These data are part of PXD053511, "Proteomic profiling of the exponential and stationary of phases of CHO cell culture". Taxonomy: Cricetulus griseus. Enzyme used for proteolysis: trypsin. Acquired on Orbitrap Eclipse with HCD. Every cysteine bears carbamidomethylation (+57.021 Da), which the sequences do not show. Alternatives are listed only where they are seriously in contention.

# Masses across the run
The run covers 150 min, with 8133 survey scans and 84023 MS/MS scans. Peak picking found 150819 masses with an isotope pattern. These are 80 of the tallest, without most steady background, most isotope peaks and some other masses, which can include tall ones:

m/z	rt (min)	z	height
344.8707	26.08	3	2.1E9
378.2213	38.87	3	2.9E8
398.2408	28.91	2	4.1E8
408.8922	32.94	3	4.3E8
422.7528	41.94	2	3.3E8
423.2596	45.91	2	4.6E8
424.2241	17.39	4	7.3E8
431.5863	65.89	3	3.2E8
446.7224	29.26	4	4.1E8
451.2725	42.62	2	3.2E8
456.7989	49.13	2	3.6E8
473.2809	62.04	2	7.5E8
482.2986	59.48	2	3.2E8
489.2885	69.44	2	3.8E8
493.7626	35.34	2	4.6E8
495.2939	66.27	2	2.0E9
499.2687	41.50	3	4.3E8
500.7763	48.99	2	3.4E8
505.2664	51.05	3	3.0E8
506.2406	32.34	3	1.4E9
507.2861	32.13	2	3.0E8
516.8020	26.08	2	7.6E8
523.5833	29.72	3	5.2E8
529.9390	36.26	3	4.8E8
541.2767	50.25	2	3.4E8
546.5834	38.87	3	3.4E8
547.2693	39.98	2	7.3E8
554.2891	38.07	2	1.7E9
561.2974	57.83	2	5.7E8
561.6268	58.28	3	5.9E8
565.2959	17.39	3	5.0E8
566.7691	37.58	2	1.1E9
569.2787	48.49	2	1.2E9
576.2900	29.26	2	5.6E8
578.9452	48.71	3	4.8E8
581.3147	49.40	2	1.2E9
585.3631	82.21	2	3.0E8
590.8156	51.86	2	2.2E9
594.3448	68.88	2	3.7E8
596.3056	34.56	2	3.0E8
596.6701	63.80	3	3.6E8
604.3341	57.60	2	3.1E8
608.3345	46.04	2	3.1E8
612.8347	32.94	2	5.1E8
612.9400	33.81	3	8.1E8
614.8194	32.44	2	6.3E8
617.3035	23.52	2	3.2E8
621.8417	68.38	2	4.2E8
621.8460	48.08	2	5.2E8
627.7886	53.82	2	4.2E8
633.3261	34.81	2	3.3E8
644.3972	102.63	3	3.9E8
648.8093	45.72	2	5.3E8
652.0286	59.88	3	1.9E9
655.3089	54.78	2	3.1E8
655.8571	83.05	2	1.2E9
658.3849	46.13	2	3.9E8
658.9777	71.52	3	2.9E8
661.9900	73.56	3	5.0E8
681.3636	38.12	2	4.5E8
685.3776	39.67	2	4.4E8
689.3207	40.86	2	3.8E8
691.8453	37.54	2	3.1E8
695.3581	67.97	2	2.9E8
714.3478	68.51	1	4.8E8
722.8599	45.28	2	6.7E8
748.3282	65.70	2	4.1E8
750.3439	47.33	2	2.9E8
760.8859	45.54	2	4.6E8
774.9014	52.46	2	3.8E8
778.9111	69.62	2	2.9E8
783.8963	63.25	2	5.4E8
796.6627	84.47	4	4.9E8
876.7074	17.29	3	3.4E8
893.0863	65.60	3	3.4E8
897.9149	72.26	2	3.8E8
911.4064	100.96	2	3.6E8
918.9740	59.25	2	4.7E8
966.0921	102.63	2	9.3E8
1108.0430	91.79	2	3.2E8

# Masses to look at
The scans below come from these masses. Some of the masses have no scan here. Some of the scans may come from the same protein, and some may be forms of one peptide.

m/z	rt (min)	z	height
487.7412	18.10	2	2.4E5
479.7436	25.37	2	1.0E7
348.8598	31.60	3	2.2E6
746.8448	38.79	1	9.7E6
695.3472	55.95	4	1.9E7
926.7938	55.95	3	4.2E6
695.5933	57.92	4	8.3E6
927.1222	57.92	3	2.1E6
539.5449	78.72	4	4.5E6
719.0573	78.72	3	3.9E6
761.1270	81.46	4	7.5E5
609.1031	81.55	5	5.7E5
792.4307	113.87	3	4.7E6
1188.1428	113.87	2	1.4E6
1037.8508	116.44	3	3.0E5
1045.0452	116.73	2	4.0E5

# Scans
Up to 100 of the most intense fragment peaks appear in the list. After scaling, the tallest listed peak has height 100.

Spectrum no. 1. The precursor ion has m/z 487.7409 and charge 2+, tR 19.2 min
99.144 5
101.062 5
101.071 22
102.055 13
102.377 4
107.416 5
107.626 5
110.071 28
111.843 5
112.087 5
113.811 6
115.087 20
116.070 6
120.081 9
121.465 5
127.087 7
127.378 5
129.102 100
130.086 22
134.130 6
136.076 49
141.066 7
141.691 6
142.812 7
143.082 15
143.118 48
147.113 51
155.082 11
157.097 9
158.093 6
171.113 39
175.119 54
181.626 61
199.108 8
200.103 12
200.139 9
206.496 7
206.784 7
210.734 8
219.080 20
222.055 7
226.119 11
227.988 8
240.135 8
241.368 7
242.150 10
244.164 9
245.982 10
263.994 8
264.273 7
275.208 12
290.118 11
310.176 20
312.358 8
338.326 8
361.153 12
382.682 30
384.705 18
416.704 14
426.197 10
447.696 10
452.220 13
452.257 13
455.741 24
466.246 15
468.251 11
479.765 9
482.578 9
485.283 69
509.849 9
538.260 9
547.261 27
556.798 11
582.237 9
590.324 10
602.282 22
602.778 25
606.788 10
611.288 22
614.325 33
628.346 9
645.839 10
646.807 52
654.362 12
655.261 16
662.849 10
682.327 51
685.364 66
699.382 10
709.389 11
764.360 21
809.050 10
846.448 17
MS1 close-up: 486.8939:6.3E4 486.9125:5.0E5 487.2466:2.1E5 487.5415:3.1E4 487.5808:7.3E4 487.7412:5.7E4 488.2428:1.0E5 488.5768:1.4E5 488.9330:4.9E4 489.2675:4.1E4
Interpretation: AAM[Oxidation]AEPNVR (confidence 0.99)
Protein: Squalene monooxygenase (Sqle, A0A8C2LVW3)
Marked peaks: imm. E 102.055, imm. R-NH3 112.087, a2 115.087, b2 143.082, y1-NH3 158.093, y1 175.119, b3-CH4SO 226.119, b3 290.118, b4 361.153, y7-CH4SO++ 384.705, y7++ 416.704, b5-CH4SO 426.197, y8++ 452.220, parent-CH4SO++ 455.741, y4-NH3 468.251, y4 485.283, y5 614.325, y6 685.364

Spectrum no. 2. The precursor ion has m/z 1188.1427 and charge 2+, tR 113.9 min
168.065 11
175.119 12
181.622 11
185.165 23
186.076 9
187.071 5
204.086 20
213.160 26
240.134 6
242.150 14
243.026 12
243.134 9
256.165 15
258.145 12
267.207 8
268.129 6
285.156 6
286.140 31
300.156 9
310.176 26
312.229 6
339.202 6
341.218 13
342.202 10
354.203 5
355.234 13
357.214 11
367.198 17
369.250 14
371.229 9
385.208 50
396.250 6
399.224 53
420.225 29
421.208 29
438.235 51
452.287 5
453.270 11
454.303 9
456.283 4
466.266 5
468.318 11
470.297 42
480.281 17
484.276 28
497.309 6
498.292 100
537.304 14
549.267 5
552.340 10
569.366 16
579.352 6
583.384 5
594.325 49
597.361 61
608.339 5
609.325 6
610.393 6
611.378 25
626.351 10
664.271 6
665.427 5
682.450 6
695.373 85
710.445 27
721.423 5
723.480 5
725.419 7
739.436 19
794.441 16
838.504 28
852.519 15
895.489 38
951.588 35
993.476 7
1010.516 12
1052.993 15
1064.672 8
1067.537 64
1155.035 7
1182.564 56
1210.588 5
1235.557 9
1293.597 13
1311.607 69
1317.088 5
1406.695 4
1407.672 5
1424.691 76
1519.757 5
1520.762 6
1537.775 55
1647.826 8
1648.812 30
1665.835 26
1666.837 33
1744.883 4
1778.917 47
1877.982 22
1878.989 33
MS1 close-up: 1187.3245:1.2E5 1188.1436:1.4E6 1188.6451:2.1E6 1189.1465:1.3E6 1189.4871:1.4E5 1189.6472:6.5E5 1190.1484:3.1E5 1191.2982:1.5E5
Interpretation: VIEGVVLQLLEDGDTVTGVQYK (confidence 0.99)
Protein: Squalene monooxygenase (Sqle, A0A8C2LVW3)
Marked peaks: a2 185.165, int. EG 187.071, b2 213.160, int. VTG-H2O 240.134, int. LQ 242.150, int. IE 243.134, int. GVV 256.165, int. VTG 258.145, int. EGV-H2O 268.129, int. GVQ 285.156, int. EGV 286.140, int. IEG 300.156, y2 310.176, int. VVL 312.229, int. VLQ 341.218, b3 342.202, int. LQL 355.234, int. VTGV 357.214, int. GVVL 369.250, a4 371.229, int. EGVV 385.208, b4 399.224, y3-H2O 420.225, y3-NH3 421.208, y3 438.235, int. VLQL 454.303, int. LQLL 468.318, a5 470.297, b5-H2O 480.281, int. QLLE 484.276, b5 498.292, y4 537.304, a6 569.366, b6-H2O 579.352, y5 594.325, b6 597.361, a7 682.450, y6 695.373, b7 710.445, y7 794.441, b8 838.504, y8 895.489, b9 951.588, y9 1010.516, b10 1064.672, y10 1067.537, y11 1182.564, y12-H2O 1293.597, y12 1311.607, y13-NH3 1407.672, y13 1424.691, y14-H2O 1519.757, y14-NH3 1520.762, y14 1537.775, y15-H2O 1647.826, y15-NH3 1648.812, y15 1665.835, y15 M+1 1666.837, y16 1778.917, y17 1877.982, y17 M+1 1878.989

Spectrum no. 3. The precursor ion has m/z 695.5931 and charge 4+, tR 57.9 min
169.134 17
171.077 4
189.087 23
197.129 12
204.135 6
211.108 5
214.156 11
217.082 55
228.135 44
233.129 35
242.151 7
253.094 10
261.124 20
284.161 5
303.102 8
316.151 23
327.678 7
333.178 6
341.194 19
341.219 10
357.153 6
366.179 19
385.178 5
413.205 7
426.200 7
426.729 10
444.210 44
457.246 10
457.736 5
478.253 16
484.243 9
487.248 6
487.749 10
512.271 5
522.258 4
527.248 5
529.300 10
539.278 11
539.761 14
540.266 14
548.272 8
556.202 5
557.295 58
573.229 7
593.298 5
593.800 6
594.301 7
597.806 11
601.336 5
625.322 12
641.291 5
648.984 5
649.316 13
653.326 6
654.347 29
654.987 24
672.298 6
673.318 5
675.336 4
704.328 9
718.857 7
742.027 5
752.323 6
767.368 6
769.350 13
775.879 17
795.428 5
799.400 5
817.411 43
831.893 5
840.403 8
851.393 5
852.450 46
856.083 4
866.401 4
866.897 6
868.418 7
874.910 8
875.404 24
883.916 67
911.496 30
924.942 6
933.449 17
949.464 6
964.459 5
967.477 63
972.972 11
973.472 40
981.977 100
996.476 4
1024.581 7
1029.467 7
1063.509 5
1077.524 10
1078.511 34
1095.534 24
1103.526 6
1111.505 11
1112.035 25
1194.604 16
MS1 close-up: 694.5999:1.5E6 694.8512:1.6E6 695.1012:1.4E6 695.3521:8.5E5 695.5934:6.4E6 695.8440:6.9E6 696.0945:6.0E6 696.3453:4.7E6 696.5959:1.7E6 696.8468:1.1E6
Interpretation: SEVQIPYPVSENNQVQN[Deamidated]GVAFHHGK (confidence 0.99)
Protein: Squalene monooxygenase (Sqle, A0A8C2LVW3)
Marked peaks: int. PV-CO 169.134, a2 189.087, int. PV 197.129, y2 204.135, int. QI-CO 214.156, b2 217.082, int. VQ 228.135, int. PY-CO 233.129, int. QI 242.151, int. PY 261.124, int. PVS 284.161, b3 316.151, y3 341.194, int. VQI 341.219, int. NNQ 357.153, int. PVSE 413.205, b4-H2O 426.200, y8++ 426.729, b4 444.210, int. PYPV 457.246, y4 478.253, y9++ 484.243, int. PVSEN 527.248, a5 529.300, b5-H2O 539.278, y10-NH3++ 539.761, b5-NH3 540.266, y10++ 548.272, b5 557.295, y11++ 597.806, y5 625.322, int. PVSENN 641.291, y12-NH3++ 653.326, b6 654.347, y18+++ 654.987, int. PYPVSE 673.318, y13++ 718.857, y14-NH3++ 767.368, y14++ 775.879, y7 795.428, b7-H2O 799.400, b7 817.411, y15-NH3++ 831.893, y15++ 840.403, y8 852.450, y16-H2O++ 874.910, y16-NH3++ 875.404, y16++ 883.916, y17-NH3++ 924.942, y17++ 933.449, y9 967.477, y18-H2O++ 972.972, y18-NH3++ 973.472, y18++ 981.977, y19++ 1063.509, y10-NH3 1078.511, y10 1095.534, y20-NH3++ 1103.526, y20++ 1112.035, y11 1194.604

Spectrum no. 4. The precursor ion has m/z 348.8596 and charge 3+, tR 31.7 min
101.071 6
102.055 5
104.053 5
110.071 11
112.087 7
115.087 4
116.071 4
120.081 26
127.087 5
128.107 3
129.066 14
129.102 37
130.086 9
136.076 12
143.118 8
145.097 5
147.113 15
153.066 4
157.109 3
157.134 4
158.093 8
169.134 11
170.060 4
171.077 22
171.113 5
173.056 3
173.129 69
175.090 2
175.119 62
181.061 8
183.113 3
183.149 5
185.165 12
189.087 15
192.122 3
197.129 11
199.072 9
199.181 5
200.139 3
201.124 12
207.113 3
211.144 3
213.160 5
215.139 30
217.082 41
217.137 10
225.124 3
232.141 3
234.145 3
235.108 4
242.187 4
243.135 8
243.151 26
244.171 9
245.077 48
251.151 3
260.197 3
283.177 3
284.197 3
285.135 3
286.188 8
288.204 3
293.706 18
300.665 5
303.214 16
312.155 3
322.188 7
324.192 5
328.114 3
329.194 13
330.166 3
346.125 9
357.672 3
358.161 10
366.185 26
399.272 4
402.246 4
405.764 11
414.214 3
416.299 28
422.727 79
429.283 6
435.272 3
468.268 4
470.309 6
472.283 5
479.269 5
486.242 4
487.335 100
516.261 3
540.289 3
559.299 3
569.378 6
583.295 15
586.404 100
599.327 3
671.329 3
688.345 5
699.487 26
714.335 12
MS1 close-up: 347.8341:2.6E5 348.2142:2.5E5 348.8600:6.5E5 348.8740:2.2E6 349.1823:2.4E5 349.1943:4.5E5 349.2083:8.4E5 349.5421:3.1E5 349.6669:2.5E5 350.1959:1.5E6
Interpretation: SLLMDRPGR (confidence 0.99)
Protein: Nicotinamide-nucleotide adenylyltransferase (Nmnat1, A0A9J7K2S8)
Marked peaks: imm. M 104.053, imm. R-NH3 112.087, y1-H2O 157.109, y1-NH3 158.093, a2 173.129, y1 175.119, b2-H2O 183.113, b2 201.124, y2 232.141, y4++ 243.151, y5++ 300.665, y3 329.194, y6-NH3++ 357.672, y6++ 366.185, y7-NH3++ 414.214, y7++ 422.727, y4-NH3 468.268, y8++ 479.269, int. LMDR 516.261, y5-NH3 583.295, y6-NH3 714.335
Probable second peptide in the scan: TDEIVALKR, 3+, precursor 348.87. Ions: b2 217.082, y2 303.214, b3 346.125, y3 416.299, y4 487.335, y5 586.404, y6 699.487

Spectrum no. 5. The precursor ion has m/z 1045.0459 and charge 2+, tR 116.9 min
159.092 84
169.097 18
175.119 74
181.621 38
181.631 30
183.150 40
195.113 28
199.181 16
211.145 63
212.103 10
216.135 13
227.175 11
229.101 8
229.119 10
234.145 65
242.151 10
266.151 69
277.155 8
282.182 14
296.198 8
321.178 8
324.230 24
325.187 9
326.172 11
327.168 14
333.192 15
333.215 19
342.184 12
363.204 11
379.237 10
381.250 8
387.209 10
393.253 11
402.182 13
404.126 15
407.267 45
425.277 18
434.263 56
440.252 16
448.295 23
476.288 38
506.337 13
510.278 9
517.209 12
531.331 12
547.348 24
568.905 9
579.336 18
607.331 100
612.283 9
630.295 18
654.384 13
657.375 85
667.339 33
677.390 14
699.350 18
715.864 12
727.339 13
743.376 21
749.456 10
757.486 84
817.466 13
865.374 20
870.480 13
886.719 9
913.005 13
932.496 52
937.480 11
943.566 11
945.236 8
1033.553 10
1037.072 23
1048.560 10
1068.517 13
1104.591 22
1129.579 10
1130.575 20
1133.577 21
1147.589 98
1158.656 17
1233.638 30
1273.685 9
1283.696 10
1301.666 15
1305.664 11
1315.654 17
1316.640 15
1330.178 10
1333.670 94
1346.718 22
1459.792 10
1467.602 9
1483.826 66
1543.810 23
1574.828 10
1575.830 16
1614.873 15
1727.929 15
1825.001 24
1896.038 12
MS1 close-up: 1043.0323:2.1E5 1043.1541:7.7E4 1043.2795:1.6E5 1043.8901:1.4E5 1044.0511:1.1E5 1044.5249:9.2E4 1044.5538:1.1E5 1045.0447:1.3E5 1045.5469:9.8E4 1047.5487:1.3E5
Interpretation: LLCGADLLESFNVPNLWK (confidence 0.99)
Protein: Nicotinamide-nucleotide adenylyltransferase (Nmnat1, A0A9J7K2S8)
Marked peaks: imm. W 159.092, a2 199.181, b2 227.175, int. PNL 325.187, y2 333.192, b3 387.209, int. LCGA 402.182, int. CGAD 404.126, b6-H2O 612.283, b6 630.295, y5 657.375, b7 743.376, y7 870.480, y9 1104.591, y10 1233.638, a12 1305.664, b12-H2O 1315.654, b12-NH3 1316.640, b12 1333.670, y11 1346.718, y12 1459.792, y13 1574.828, y13 M+1 1575.830

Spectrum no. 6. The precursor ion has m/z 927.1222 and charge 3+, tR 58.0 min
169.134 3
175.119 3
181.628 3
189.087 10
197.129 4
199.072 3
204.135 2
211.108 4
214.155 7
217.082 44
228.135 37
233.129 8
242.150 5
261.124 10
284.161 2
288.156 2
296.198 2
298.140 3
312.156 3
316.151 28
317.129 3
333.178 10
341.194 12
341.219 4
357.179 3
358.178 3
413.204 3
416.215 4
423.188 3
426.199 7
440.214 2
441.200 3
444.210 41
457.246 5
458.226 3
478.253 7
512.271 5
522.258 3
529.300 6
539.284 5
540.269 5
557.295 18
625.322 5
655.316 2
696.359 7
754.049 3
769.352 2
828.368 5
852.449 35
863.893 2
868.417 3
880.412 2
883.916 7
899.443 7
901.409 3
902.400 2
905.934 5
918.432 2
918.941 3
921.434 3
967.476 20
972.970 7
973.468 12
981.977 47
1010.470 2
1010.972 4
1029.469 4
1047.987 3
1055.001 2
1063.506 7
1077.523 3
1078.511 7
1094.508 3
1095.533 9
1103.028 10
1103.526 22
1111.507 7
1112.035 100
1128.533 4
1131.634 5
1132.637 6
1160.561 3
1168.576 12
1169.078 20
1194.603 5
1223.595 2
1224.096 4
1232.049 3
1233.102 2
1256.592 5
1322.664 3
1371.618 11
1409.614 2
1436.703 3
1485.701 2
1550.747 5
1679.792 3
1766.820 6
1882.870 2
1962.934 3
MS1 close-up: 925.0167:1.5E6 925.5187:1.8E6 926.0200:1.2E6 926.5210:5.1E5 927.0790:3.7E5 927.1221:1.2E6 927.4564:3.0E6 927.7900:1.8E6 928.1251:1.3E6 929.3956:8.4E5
The same neutral mass as scan 3, in a different charge state and at about the same time. The peaks in common include scan 3's y8, y9, y10, y11, y16++, y18++, y19++ and y20++.
Interpretation: SEVQIPYPVSENNQVQN[Deamidated]GVAFHHGK (confidence 0.99)
Protein: Squalene monooxygenase (Sqle, A0A8C2LVW3)
Marked peaks: int. PV-CO 169.134, a2 189.087, int. PV 197.129, b2-H2O 199.072, y2 204.135, int. QI-CO 214.155, b2 217.082, int. VQ 228.135, int. PY-CO 233.129, int. QI 242.150, int. PY 261.124, int. PVS 284.161, a3 288.156, b3-H2O 298.140, b3 316.151, y3 341.194, int. VQI 341.219, int. EVQ 357.179, int. PYP 358.178, int. PVSE 413.204, a4 416.215, b4-H2O 426.199, b4 444.210, int. PYPV 457.246, y4 478.253, a5 529.300, b5-H2O 539.284, b5-NH3 540.269, b5 557.295, y5 625.322, y6 696.359, y8 852.449, y16++ 883.916, y9 967.476, y18-H2O++ 972.970, y18-NH3++ 973.468, y18++ 981.977, y19-NH3++ 1055.001, y19++ 1063.506, y10-NH3 1078.511, y10 1095.533, y20-H2O++ 1103.028, y20-NH3++ 1103.526, y20++ 1112.035, y21++ 1168.576, y21++ M+1 1169.078, y11 1194.603, y22-H2O++ 1223.595, y22-NH3++ 1224.096, y12 1322.664, y13 1436.703, y14 1550.747, y15 1679.792, y16 1766.820, y18 1962.934

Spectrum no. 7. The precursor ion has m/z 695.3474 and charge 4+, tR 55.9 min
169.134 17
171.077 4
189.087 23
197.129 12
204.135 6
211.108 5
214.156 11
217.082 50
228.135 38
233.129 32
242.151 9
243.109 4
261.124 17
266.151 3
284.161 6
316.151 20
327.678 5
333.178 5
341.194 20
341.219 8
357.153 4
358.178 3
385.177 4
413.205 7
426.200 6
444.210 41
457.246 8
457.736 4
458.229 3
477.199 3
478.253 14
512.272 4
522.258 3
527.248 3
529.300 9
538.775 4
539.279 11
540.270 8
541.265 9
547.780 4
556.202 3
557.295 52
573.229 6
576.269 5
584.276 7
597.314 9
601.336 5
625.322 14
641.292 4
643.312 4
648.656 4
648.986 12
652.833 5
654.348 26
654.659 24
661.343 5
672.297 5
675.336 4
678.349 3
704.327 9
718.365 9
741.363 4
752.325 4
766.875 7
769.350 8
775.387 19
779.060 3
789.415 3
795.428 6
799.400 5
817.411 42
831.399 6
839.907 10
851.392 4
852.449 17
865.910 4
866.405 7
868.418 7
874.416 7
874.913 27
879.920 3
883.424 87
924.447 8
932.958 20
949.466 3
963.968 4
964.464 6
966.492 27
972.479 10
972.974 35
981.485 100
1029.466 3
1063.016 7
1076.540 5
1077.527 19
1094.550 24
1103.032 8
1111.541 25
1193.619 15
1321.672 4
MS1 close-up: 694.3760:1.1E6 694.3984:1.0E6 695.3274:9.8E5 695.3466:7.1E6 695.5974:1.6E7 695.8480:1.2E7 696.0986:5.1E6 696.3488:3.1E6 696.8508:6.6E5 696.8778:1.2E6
Relative to scan 3, this peptide measures about 0.98 Da lighter. The peaks in common include that scan's b6, b7, y2, y3, y4, y5, y7 and y8. Moved by the same mass, divided by the ion's charge: that scan's y9 to 966.492, y10 to 1094.550, y10++ to 547.780, y11 to 1193.619, y11++ to 597.314.
Interpretation: SEVQIPYPVSENNQVQNGVAFHHGK (confidence 0.99)
Protein: Squalene monooxygenase (Sqle, A0A8C2LVW3)
Marked peaks: int. PV-CO 169.134, a2 189.087, int. PV 197.129, y2 204.135, int. QI-CO 214.156, b2 217.082, int. VQ 228.135, int. PY-CO 233.129, int. QI 242.151, int. NQ 243.109, int. PY 261.124, int. PVS-H2O 266.151, int. PVS 284.161, b3 316.151, y3 341.194, int. VQI 341.219, int. NNQ 357.153, int. PYP 358.178, int. PVSE 413.205, b4-H2O 426.200, b4 444.210, int. PYPV 457.246, y4 478.253, int. PVSEN 527.248, a5 529.300, b5-H2O 539.279, b5-NH3 540.270, y10++ 547.780, b5 557.295, y11++ 597.314, y5 625.322, int. PVSENN 641.292, y12-NH3++ 652.833, b6 654.348, y18+++ 654.659, y12++ 661.343, y13++ 718.365, y20+++ 741.363, y14-NH3++ 766.875, y14++ 775.387, y21+++ 779.060, a7 789.415, y7 795.428, b7-H2O 799.400, b7 817.411, y15-NH3++ 831.399, y15++ 839.907, y8 852.449, y16-H2O++ 874.416, y16-NH3++ 874.913, y16++ 883.424, y17-NH3++ 924.447, y17++ 932.958, y9-NH3 949.466, y9 966.492, y18-H2O++ 972.479, y18-NH3++ 972.974, y18++ 981.485, y19++ 1063.016, y10-NH3 1077.527, y10 1094.550, y20-NH3++ 1103.032, y20++ 1111.541, y11 1193.619, y12 1321.672

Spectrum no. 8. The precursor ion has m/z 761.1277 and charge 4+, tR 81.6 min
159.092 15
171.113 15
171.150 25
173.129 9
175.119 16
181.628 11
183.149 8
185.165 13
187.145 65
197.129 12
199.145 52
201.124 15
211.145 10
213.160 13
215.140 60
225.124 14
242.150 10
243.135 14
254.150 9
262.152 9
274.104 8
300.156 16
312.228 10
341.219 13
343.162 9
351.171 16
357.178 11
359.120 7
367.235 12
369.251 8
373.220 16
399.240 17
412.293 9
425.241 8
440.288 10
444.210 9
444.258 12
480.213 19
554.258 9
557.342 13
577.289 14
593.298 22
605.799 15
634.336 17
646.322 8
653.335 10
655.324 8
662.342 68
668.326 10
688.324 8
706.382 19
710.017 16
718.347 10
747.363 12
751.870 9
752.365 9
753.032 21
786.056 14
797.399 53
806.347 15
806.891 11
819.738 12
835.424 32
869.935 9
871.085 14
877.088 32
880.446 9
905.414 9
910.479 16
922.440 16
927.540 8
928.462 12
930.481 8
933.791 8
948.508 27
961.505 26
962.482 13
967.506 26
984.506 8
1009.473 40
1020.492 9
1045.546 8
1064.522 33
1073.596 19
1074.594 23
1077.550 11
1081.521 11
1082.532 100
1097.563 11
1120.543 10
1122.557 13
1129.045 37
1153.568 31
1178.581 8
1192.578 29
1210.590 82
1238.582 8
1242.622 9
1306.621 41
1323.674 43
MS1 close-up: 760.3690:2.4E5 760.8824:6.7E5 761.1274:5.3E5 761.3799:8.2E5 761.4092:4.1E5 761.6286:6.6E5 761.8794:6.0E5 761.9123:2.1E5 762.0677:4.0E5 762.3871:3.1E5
Interpretation: ELGLGDTVEGFNAHLIHGYIVHDYESR (confidence 0.99)
Protein: Squalene monooxygenase (Sqle, A0A8C2LVW3)
Marked peaks: y1 175.119, a2 215.140, b2-H2O 225.124, b2 243.135, y2 262.152, int. GDT 274.104, b3 300.156, int. LGLG 341.219, int. GLGD 343.162, y4 554.258, b7-H2O 668.326, y11++ 688.324, y18+++ 710.017, y19+++ 753.032, y20+++ 786.056, y6 806.347, y21+++ 819.738, y14++ 869.935, y23+++ 877.088, y7 905.414, y25+++ 933.791, y16++ 962.482, y18++ 1064.522, y19++ 1129.045, y20++ 1178.581, y10 1238.582, y23-NH3++ 1306.621

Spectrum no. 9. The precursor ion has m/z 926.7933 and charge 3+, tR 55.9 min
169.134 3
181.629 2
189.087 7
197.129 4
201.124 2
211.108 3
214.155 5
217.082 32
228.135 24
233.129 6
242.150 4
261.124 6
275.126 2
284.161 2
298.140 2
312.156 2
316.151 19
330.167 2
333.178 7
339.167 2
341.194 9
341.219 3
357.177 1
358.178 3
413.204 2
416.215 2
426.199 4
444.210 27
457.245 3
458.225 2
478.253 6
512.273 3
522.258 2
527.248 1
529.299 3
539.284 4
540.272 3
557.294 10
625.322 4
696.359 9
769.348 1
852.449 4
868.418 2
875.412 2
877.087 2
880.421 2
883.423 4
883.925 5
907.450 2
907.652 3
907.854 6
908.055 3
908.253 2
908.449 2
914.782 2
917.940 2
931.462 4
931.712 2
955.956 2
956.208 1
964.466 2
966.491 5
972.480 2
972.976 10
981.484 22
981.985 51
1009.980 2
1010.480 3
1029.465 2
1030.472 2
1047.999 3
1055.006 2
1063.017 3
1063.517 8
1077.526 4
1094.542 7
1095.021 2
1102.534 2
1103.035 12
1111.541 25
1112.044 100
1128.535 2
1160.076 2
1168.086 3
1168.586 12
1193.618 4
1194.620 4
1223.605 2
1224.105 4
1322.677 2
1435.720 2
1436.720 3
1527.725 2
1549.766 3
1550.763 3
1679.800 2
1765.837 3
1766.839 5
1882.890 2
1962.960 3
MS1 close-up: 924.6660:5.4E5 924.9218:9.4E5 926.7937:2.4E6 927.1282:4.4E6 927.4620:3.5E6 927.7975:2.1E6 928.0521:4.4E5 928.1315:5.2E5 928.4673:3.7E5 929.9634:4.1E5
The same neutral mass as scan 7, at another charge and at about the same time. Recurring here: that scan's y8, y9, y10, y11, y16++, y18++, y19++ and y20++.
Interpretation: SEVQIPYPVSENNQVQNGVAFHHGK (confidence 0.99)
Protein: Squalene monooxygenase (Sqle, A0A8C2LVW3)
Marked peaks: int. PV-CO 169.134, a2 189.087, int. PV 197.129, int. QI-CO 214.155, b2 217.082, int. VQ 228.135, int. PY-CO 233.129, int. QI 242.150, int. PY 261.124, int. HH 275.126, int. PVS 284.161, b3-H2O 298.140, b3 316.151, int. EVQ-H2O 339.167, y3 341.194, int. VQI 341.219, int. EVQ 357.177, int. PYP 358.178, int. PVSE 413.204, a4 416.215, b4-H2O 426.199, b4 444.210, int. PYPV 457.245, y4 478.253, int. PVSEN 527.248, a5 529.299, b5-H2O 539.284, b5-NH3 540.272, b5 557.294, y5 625.322, y6 696.359, y8 852.449, y16++ 883.423, y16++ M+1 883.925, y9 966.491, y18-H2O++ 972.480, y18-NH3++ 972.976, y18++ 981.484, y19++ 1063.017, y10-NH3 1077.526, y10 1094.542, y20-H2O++ 1102.534, y20-NH3++ 1103.035, y20++ 1111.541, y21++ 1168.086, y11 1193.618, y11 M+1 1194.620, y22-NH3++ 1223.605, y22-NH3++ M+1 1224.105, y13 1435.720, y14 1549.766, y14 M+1 1550.763, y16 1765.837, y16 M+1 1766.839

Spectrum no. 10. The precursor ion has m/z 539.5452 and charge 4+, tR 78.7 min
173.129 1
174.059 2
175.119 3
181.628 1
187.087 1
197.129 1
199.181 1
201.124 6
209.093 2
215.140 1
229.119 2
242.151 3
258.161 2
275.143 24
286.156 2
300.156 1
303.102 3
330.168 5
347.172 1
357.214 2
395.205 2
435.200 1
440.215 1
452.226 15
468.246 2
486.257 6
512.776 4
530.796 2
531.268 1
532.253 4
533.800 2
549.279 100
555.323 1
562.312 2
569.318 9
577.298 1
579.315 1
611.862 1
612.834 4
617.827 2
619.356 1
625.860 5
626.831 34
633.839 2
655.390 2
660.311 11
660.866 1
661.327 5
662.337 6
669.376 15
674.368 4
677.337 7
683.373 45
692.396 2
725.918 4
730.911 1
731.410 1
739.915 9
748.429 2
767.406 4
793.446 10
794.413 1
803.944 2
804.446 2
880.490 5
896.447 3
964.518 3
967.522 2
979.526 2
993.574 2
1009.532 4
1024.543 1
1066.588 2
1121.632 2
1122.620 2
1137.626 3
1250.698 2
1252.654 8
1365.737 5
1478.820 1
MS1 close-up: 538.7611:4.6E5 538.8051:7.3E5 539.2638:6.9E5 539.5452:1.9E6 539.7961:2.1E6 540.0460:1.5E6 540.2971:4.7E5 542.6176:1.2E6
Interpretation: DLKEPDRIVGELLQPGGYR (confidence 0.99)
Protein: Squalene monooxygenase (Sqle, A0A8C2LVW3)
Marked peaks: y1 175.119, a2 201.124, b2 229.119, int. LQ 242.151, y5++ 275.143, int. GEL 300.156, b3 357.214, y3 395.205, y4-NH3 435.200, y4 452.226, b4-H2O 468.246, b4 486.257, y5-NH3 532.253, b9++ 533.800, y5 549.279, b10++ 562.312, b11-H2O++ 617.827, b11++ 626.831, y6-NH3 660.311, b12-H2O++ 674.368, y6 677.337, b12++ 683.373, b13-H2O++ 730.911, b13-H2O++ M+1 731.410, b13++ 739.915, b14++ 803.944, b14++ M+1 804.446, b8 967.522, b9 1066.588, b11 1252.654, b12 1365.737, b13 1478.820

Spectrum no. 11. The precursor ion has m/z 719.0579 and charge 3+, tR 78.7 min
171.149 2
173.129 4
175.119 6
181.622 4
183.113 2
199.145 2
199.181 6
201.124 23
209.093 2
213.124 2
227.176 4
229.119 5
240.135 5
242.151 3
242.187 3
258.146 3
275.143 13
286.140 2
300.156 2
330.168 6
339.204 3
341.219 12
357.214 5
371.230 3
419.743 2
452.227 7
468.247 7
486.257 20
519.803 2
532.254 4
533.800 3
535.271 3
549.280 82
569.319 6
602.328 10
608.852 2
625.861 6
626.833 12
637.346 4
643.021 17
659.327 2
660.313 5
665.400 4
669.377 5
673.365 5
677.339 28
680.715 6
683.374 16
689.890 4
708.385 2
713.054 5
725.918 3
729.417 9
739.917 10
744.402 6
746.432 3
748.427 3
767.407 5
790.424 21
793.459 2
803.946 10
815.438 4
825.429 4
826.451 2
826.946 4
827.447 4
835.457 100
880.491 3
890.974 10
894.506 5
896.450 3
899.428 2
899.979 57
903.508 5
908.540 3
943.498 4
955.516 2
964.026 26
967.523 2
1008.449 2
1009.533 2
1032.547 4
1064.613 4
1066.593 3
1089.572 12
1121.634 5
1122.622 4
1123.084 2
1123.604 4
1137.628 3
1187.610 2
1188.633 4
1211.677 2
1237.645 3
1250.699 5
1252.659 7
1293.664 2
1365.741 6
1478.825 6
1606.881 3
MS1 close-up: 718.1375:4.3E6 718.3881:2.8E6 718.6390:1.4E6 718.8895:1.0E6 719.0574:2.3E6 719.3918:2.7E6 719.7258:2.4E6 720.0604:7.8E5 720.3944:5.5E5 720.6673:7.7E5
The same neutral mass as scan 10, at another charge and at about the same time. Shared peaks include scan 10's b13, b13++, b14++, y1, y4, y5, y5++ and y6.
Interpretation: DLKEPDRIVGELLQPGGYR (confidence 0.99)
Protein: Squalene monooxygenase (Sqle, A0A8C2LVW3)
Marked peaks: y1 175.119, int. LL-CO 199.181, a2 201.124, int. LL 227.176, b2 229.119, int. KE-H2O 240.135, int. LQ 242.151, int. LK 242.187, int. KE 258.146, y5++ 275.143, int. VGE 286.140, int. GEL 300.156, b3-H2O 339.204, b3 357.214, int. LKE 371.230, y4 452.227, b4-H2O 468.247, b4 486.257, y5-NH3 532.254, b9++ 533.800, y5 549.280, b11++ 626.833, y17+++ 643.021, y6-NH3 660.313, y6 677.339, y18+++ 680.715, b12++ 683.374, parent-H2O+++ 713.054, y13++ 729.417, b13++ 739.917, y7 790.424, b14++ 803.946, y15-H2O++ 826.451, y15-NH3++ 826.946, y15-NH3++ M+1 827.447, y15++ 835.457, y16-H2O++ 890.974, y16++ 899.979, y8 903.508, y17-NH3++ 955.516, y17++ 964.026, b8 967.523, y9 1032.547, b9 1066.593, y10 1089.572, b10 1123.604, y11 1188.633, b11 1252.659, b12 1365.741, b13 1478.825, b14 1606.881

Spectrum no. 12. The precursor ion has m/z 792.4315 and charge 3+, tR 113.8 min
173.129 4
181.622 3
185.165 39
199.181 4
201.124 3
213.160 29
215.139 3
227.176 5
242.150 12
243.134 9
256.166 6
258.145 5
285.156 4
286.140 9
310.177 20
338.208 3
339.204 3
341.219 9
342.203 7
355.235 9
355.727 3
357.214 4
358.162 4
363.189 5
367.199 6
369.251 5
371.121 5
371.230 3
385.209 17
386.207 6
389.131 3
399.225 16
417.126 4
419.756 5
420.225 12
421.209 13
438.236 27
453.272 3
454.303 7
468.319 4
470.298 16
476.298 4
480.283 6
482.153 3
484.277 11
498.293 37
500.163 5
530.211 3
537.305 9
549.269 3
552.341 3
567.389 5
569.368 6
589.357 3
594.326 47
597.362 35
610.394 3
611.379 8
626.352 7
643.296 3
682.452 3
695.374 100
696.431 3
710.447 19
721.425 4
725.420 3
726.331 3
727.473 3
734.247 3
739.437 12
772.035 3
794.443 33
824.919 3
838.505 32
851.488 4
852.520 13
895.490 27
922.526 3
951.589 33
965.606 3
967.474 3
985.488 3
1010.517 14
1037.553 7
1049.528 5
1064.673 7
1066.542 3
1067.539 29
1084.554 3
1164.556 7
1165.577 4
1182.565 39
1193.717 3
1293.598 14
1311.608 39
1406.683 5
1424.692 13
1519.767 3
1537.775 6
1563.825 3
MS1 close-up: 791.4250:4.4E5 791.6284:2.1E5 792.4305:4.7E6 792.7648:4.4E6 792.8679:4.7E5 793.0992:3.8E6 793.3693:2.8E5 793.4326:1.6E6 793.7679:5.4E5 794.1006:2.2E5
The same neutral mass as scan 2, in a different charge state and at about the same time. The peaks in common include scan 2's y7, y8, y9, y10, y11, y12, y13 and y14.
Interpretation: VIEGVVLQLLEDGDTVTGVQYK (confidence 0.99)
Protein: Squalene monooxygenase (Sqle, A0A8C2LVW3)
Marked peaks: int. TV-CO 173.129, a2 185.165, int. LL-CO 199.181, int. TV 201.124, b2 213.160, int. IE-CO 215.139, int. LL 227.176, int. LQ 242.150, int. IE 243.134, int. GVV 256.166, int. VTG 258.145, int. GVQ 285.156, int. EGV 286.140, y2 310.177, int. VLQ 341.219, b3 342.203, int. LQL 355.235, int. VTGV 357.214, int. LED 358.162, int. GVVL 369.251, a4 371.230, int. EGVV 385.209, int. TGVQ 386.207, int. DGDT 389.131, b4 399.225, int. EDGD 417.126, y3-H2O 420.225, y3-NH3 421.209, y3 438.236, int. VLQL 454.303, int. LQLL 468.319, a5 470.298, b5-H2O 480.283, int. QLLE 484.277, b5 498.293, y4 537.305, a6 569.368, y5 594.326, b6 597.362, a7 682.452, y6 695.374, b7 710.447, y7 794.443, b8 838.505, y8 895.490, b9 951.589, y9 1010.517, y10-H2O 1049.528, b10 1064.673, y10 1067.539, y11-H2O 1164.556, y11 1182.565, b11 1193.717, y12-H2O 1293.598, y12 1311.608, y13-H2O 1406.683, y13 1424.692, y14-H2O 1519.767, y14 1537.775, b15-H2O 1563.825

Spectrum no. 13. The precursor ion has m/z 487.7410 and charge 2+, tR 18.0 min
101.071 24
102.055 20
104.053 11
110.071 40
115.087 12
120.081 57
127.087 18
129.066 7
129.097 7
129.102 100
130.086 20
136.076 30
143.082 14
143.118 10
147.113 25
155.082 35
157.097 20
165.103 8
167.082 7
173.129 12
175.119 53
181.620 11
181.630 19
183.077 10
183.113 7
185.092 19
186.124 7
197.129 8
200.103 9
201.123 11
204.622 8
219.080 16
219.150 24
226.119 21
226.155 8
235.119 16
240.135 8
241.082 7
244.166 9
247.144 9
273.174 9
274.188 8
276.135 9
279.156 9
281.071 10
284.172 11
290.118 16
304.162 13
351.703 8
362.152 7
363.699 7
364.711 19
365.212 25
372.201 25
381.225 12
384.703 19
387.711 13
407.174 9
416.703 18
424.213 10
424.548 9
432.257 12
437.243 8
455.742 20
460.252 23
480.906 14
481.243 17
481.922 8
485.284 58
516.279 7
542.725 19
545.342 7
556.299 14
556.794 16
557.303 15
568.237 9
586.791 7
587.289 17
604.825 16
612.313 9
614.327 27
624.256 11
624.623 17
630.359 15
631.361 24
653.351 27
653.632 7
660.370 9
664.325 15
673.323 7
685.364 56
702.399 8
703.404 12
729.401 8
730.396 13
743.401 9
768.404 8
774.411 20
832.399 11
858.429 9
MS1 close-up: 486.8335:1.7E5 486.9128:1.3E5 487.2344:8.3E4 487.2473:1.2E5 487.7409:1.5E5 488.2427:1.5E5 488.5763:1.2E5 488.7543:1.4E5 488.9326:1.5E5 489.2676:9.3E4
Same precursor as scan 1. Shared peaks include scan 1's b2, b3, y1, y4, y5, y6 and y7++.
Interpretation: AAM[Oxidation]AEPNVR (confidence 0.99)
Protein: Squalene monooxygenase (Sqle, A0A8C2LVW3)
Marked peaks: imm. E 102.055, imm. M 104.053, a2 115.087, b2 143.082, y1 175.119, b3-CH4SO 226.119, y2 274.188, b3 290.118, y7-CH4SO++ 384.703, y7++ 416.703, parent-CH4SO++ 455.742, y4 485.284, y5 614.327, y6 685.364, y7-CH4SO 768.404, y7 832.399
Probable second peptide in the scan: QAEEQVNDLKER, 3+, precursor 486.91. Ions: b2 200.103, y2 304.162, y3 432.257, y4 545.342, y5 660.370, y6 774.411

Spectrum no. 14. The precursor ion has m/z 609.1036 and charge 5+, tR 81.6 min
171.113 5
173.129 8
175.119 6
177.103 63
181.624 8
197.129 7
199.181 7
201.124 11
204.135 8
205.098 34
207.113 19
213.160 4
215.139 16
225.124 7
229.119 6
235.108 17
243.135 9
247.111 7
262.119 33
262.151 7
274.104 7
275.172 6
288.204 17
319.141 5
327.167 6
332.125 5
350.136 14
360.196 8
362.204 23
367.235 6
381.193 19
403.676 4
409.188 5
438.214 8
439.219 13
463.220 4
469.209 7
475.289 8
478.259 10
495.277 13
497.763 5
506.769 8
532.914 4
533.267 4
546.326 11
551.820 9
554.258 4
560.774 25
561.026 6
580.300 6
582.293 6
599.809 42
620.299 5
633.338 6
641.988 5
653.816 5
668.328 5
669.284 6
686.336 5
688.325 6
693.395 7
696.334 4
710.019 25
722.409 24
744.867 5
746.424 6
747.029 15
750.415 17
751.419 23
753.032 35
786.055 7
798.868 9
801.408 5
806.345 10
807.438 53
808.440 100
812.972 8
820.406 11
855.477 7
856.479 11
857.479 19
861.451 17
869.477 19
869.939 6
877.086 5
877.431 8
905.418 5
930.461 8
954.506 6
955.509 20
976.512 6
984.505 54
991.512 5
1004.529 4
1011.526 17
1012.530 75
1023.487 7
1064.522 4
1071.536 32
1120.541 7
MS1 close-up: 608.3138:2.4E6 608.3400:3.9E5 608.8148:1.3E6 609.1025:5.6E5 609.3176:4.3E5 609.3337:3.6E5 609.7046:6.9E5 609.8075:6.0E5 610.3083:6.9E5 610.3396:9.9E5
Same neutral mass as scan 8, in a different charge state and at about the same time. Recurring here: that scan's y7, y11++, y14++, y18++, y18+++, y19+++, y20+++ and y23+++.
Interpretation: ELGLGDTVEGFNAHLIHGYIVHDYESR (confidence 0.90)
Protein: Squalene monooxygenase (Sqle, A0A8C2LVW3)
Marked peaks: y1 175.119, a2 215.139, b2-H2O 225.124, b2 243.135, y2 262.151, y6++ 403.676, y4 554.258, y14+++ 580.300, y16+++ 641.988, b7-H2O 668.328, y5 669.284, b7 686.336, y11++ 688.325, y18+++ 710.019, y12++ 744.867, y19+++ 753.032, y20+++ 786.055, y13++ 801.408, y6 806.345, y14++ 869.939, y23+++ 877.086, y7 905.418, y18++ 1064.522, y19-NH3++ 1120.541
Probable second peptide in the scan: GFGFGGFAISAGK, 2+, precursor 608.31. Ions: y2 204.135, b2 205.098, b3 262.119, y3 275.172, y4 362.204, b4 409.188, y5 475.289, y6 546.326, y7 693.395, y8 750.415, y9 807.438, y10 954.506, y11 1011.526

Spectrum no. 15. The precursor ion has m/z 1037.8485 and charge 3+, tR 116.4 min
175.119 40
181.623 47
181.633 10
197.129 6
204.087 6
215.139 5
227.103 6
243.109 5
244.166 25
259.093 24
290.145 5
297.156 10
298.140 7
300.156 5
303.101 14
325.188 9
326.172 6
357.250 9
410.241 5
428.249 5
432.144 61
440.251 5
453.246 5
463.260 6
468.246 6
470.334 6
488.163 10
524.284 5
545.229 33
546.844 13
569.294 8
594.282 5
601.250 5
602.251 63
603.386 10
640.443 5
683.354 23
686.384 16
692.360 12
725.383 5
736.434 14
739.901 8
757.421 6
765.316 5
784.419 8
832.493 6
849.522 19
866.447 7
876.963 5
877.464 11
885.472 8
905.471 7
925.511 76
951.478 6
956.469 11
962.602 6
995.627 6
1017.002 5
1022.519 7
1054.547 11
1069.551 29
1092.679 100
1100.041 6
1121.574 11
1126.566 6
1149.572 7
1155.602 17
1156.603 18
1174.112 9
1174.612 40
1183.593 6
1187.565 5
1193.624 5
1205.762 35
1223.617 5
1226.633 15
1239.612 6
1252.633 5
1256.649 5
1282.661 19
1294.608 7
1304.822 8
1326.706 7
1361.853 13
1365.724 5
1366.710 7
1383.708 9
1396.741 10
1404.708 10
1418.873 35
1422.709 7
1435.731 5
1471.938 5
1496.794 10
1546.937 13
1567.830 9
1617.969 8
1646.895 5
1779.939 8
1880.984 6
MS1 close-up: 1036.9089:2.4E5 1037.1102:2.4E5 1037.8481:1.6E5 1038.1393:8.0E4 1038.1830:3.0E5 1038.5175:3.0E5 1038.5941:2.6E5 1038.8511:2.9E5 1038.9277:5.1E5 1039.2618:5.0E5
Interpretation: [Acetyl]-MEELGYPEAGLTGPEVAVATEPAAPSLVDR (confidence 0.90)
Protein: Protein Abitram (Abitram, G3H9F6)
Marked peaks: y1 175.119, y2 290.145, int. PEA 298.140, int. ELG 300.156, b2 303.101, int. PEV 326.172, b3 432.144, y9++ 463.260, int. PEAGL 468.246, b4 545.229, y11-H2O++ 569.294, b5 602.251, y6 686.384, y15-NH3++ 739.901, y7 757.421, b6 765.316, y9 925.511, y10 1054.547, y11 1155.602, y11 M+1 1156.603, y24++ 1174.112, y12 1226.633, y14 1396.741
Probable second peptide in the scan: NDEELNKLLGGVTIAQGGVLPNIQAVLLPK, 3+, precursor 1038.59. Ions: y2 244.166, y3 357.250, y4 470.334, b4 488.163, b5 601.250, y6 640.443, b8 956.469, y9 995.627, b9 1069.551, y10 1092.679, b11 1183.593, y11 1205.762, b12 1282.661, y13 1361.853, b13 1383.708, y14 1418.873, b14 1496.794, y15 1546.937, b15 1567.830, y16 1617.969

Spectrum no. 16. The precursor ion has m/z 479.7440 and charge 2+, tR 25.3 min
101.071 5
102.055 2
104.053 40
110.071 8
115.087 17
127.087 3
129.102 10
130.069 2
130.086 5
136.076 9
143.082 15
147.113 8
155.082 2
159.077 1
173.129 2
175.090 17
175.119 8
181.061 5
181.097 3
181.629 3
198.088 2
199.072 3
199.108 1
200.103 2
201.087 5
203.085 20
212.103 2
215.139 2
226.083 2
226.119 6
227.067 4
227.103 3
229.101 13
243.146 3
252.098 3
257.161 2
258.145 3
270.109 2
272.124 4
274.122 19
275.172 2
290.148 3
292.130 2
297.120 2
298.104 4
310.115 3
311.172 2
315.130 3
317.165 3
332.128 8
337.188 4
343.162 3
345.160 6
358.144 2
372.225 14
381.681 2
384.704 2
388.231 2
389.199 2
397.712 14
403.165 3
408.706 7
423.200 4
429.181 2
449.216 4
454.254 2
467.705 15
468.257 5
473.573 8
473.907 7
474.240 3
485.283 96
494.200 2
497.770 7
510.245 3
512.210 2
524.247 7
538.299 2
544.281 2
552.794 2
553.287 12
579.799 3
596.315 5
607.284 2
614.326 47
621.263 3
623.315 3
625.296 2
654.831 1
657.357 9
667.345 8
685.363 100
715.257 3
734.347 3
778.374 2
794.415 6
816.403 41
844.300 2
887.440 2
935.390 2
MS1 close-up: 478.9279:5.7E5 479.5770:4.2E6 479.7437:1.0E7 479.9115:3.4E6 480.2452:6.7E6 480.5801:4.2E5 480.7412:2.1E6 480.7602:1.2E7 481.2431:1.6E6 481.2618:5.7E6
Against scan 1, the neutral mass is about 15.99 Da lighter. The peaks in common include that scan's b2, y1, y4, y5 and y6. Shifted by that mass, divided by the ion's charge: scan 1's b3 to 274.122, b4 to 345.160, y7++ to 408.706.
Interpretation: AAMAEPNVR (confidence 0.99)
Protein: Squalene monooxygenase (Sqle, A0A8C2LVW3)
Marked peaks: imm. E 102.055, imm. M 104.053, a2 115.087, b2 143.082, int. AM-CO 175.090, y1 175.119, int. EP-CO 199.108, int. AE 201.087, int. AM 203.085, int. PN 212.103, int. EP 227.103, y4++ 243.146, y2-NH3 257.161, b3 274.122, int. PNV 311.172, a4 317.165, int. MAE 332.128, b4 345.160, y3 388.231, int. AMAE 403.165, y7++ 408.706, int. MAEP 429.181, y4-NH3 468.257, y4 485.283, y5-H2O 596.315, y5 614.326, y6 685.363, y7 816.403, y8 887.440
Probable second peptide in the scan: QDAQSLHGDIPQK, 3+, precursor 479.58. Ions: y1 147.113, y2 275.172, b3 315.130, y3 372.225, y6 657.357, y7 794.415

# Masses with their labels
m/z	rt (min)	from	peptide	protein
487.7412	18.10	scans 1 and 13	AAM[Oxidation]AEPNVR	Sqle
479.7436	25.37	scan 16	AAMAEPNVR	Sqle
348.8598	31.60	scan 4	SLLMDRPGR	Nmnat1
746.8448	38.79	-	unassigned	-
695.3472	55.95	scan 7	SEVQIPYPVSENNQVQNGVAFHHGK	Sqle
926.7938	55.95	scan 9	SEVQIPYPVSENNQVQNGVAFHHGK	Sqle
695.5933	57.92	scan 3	SEVQIPYPVSENNQVQN[Deamidated]GVAFHHGK	Sqle
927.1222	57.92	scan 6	SEVQIPYPVSENNQVQN[Deamidated]GVAFHHGK	Sqle
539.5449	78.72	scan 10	DLKEPDRIVGELLQPGGYR	Sqle
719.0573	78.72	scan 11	DLKEPDRIVGELLQPGGYR	Sqle
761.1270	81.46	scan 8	ELGLGDTVEGFNAHLIHGYIVHDYESR	Sqle
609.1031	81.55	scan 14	ELGLGDTVEGFNAHLIHGYIVHDYESR	Sqle
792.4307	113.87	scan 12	VIEGVVLQLLEDGDTVTGVQYK	Sqle
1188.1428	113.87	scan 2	VIEGVVLQLLEDGDTVTGVQYK	Sqle
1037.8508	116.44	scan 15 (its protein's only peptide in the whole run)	[Acetyl]-MEELGYPEAGLTGPEVAVATEPAAPSLVDR	Abitram (rests on one peptide)
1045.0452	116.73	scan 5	LLCGADLLESFNVPNLWK	Nmnat1

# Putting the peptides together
- Scans 1, 2, 3, 6, 7, 8, 9, 10, 11, 12, 13, 14 and 16: 5 peptides of Squalene monooxygenase (Sqle, A0A8C2LVW3). These scans cover residues 157-175, 179-230 and 238-268 of its 576 residues.
- Scans 4 and 5: 2 peptides of Nicotinamide-nucleotide adenylyltransferase (Nmnat1, A0A9J7K2S8). These scans cover residues 165-173 and 202-219 of its 333 residues.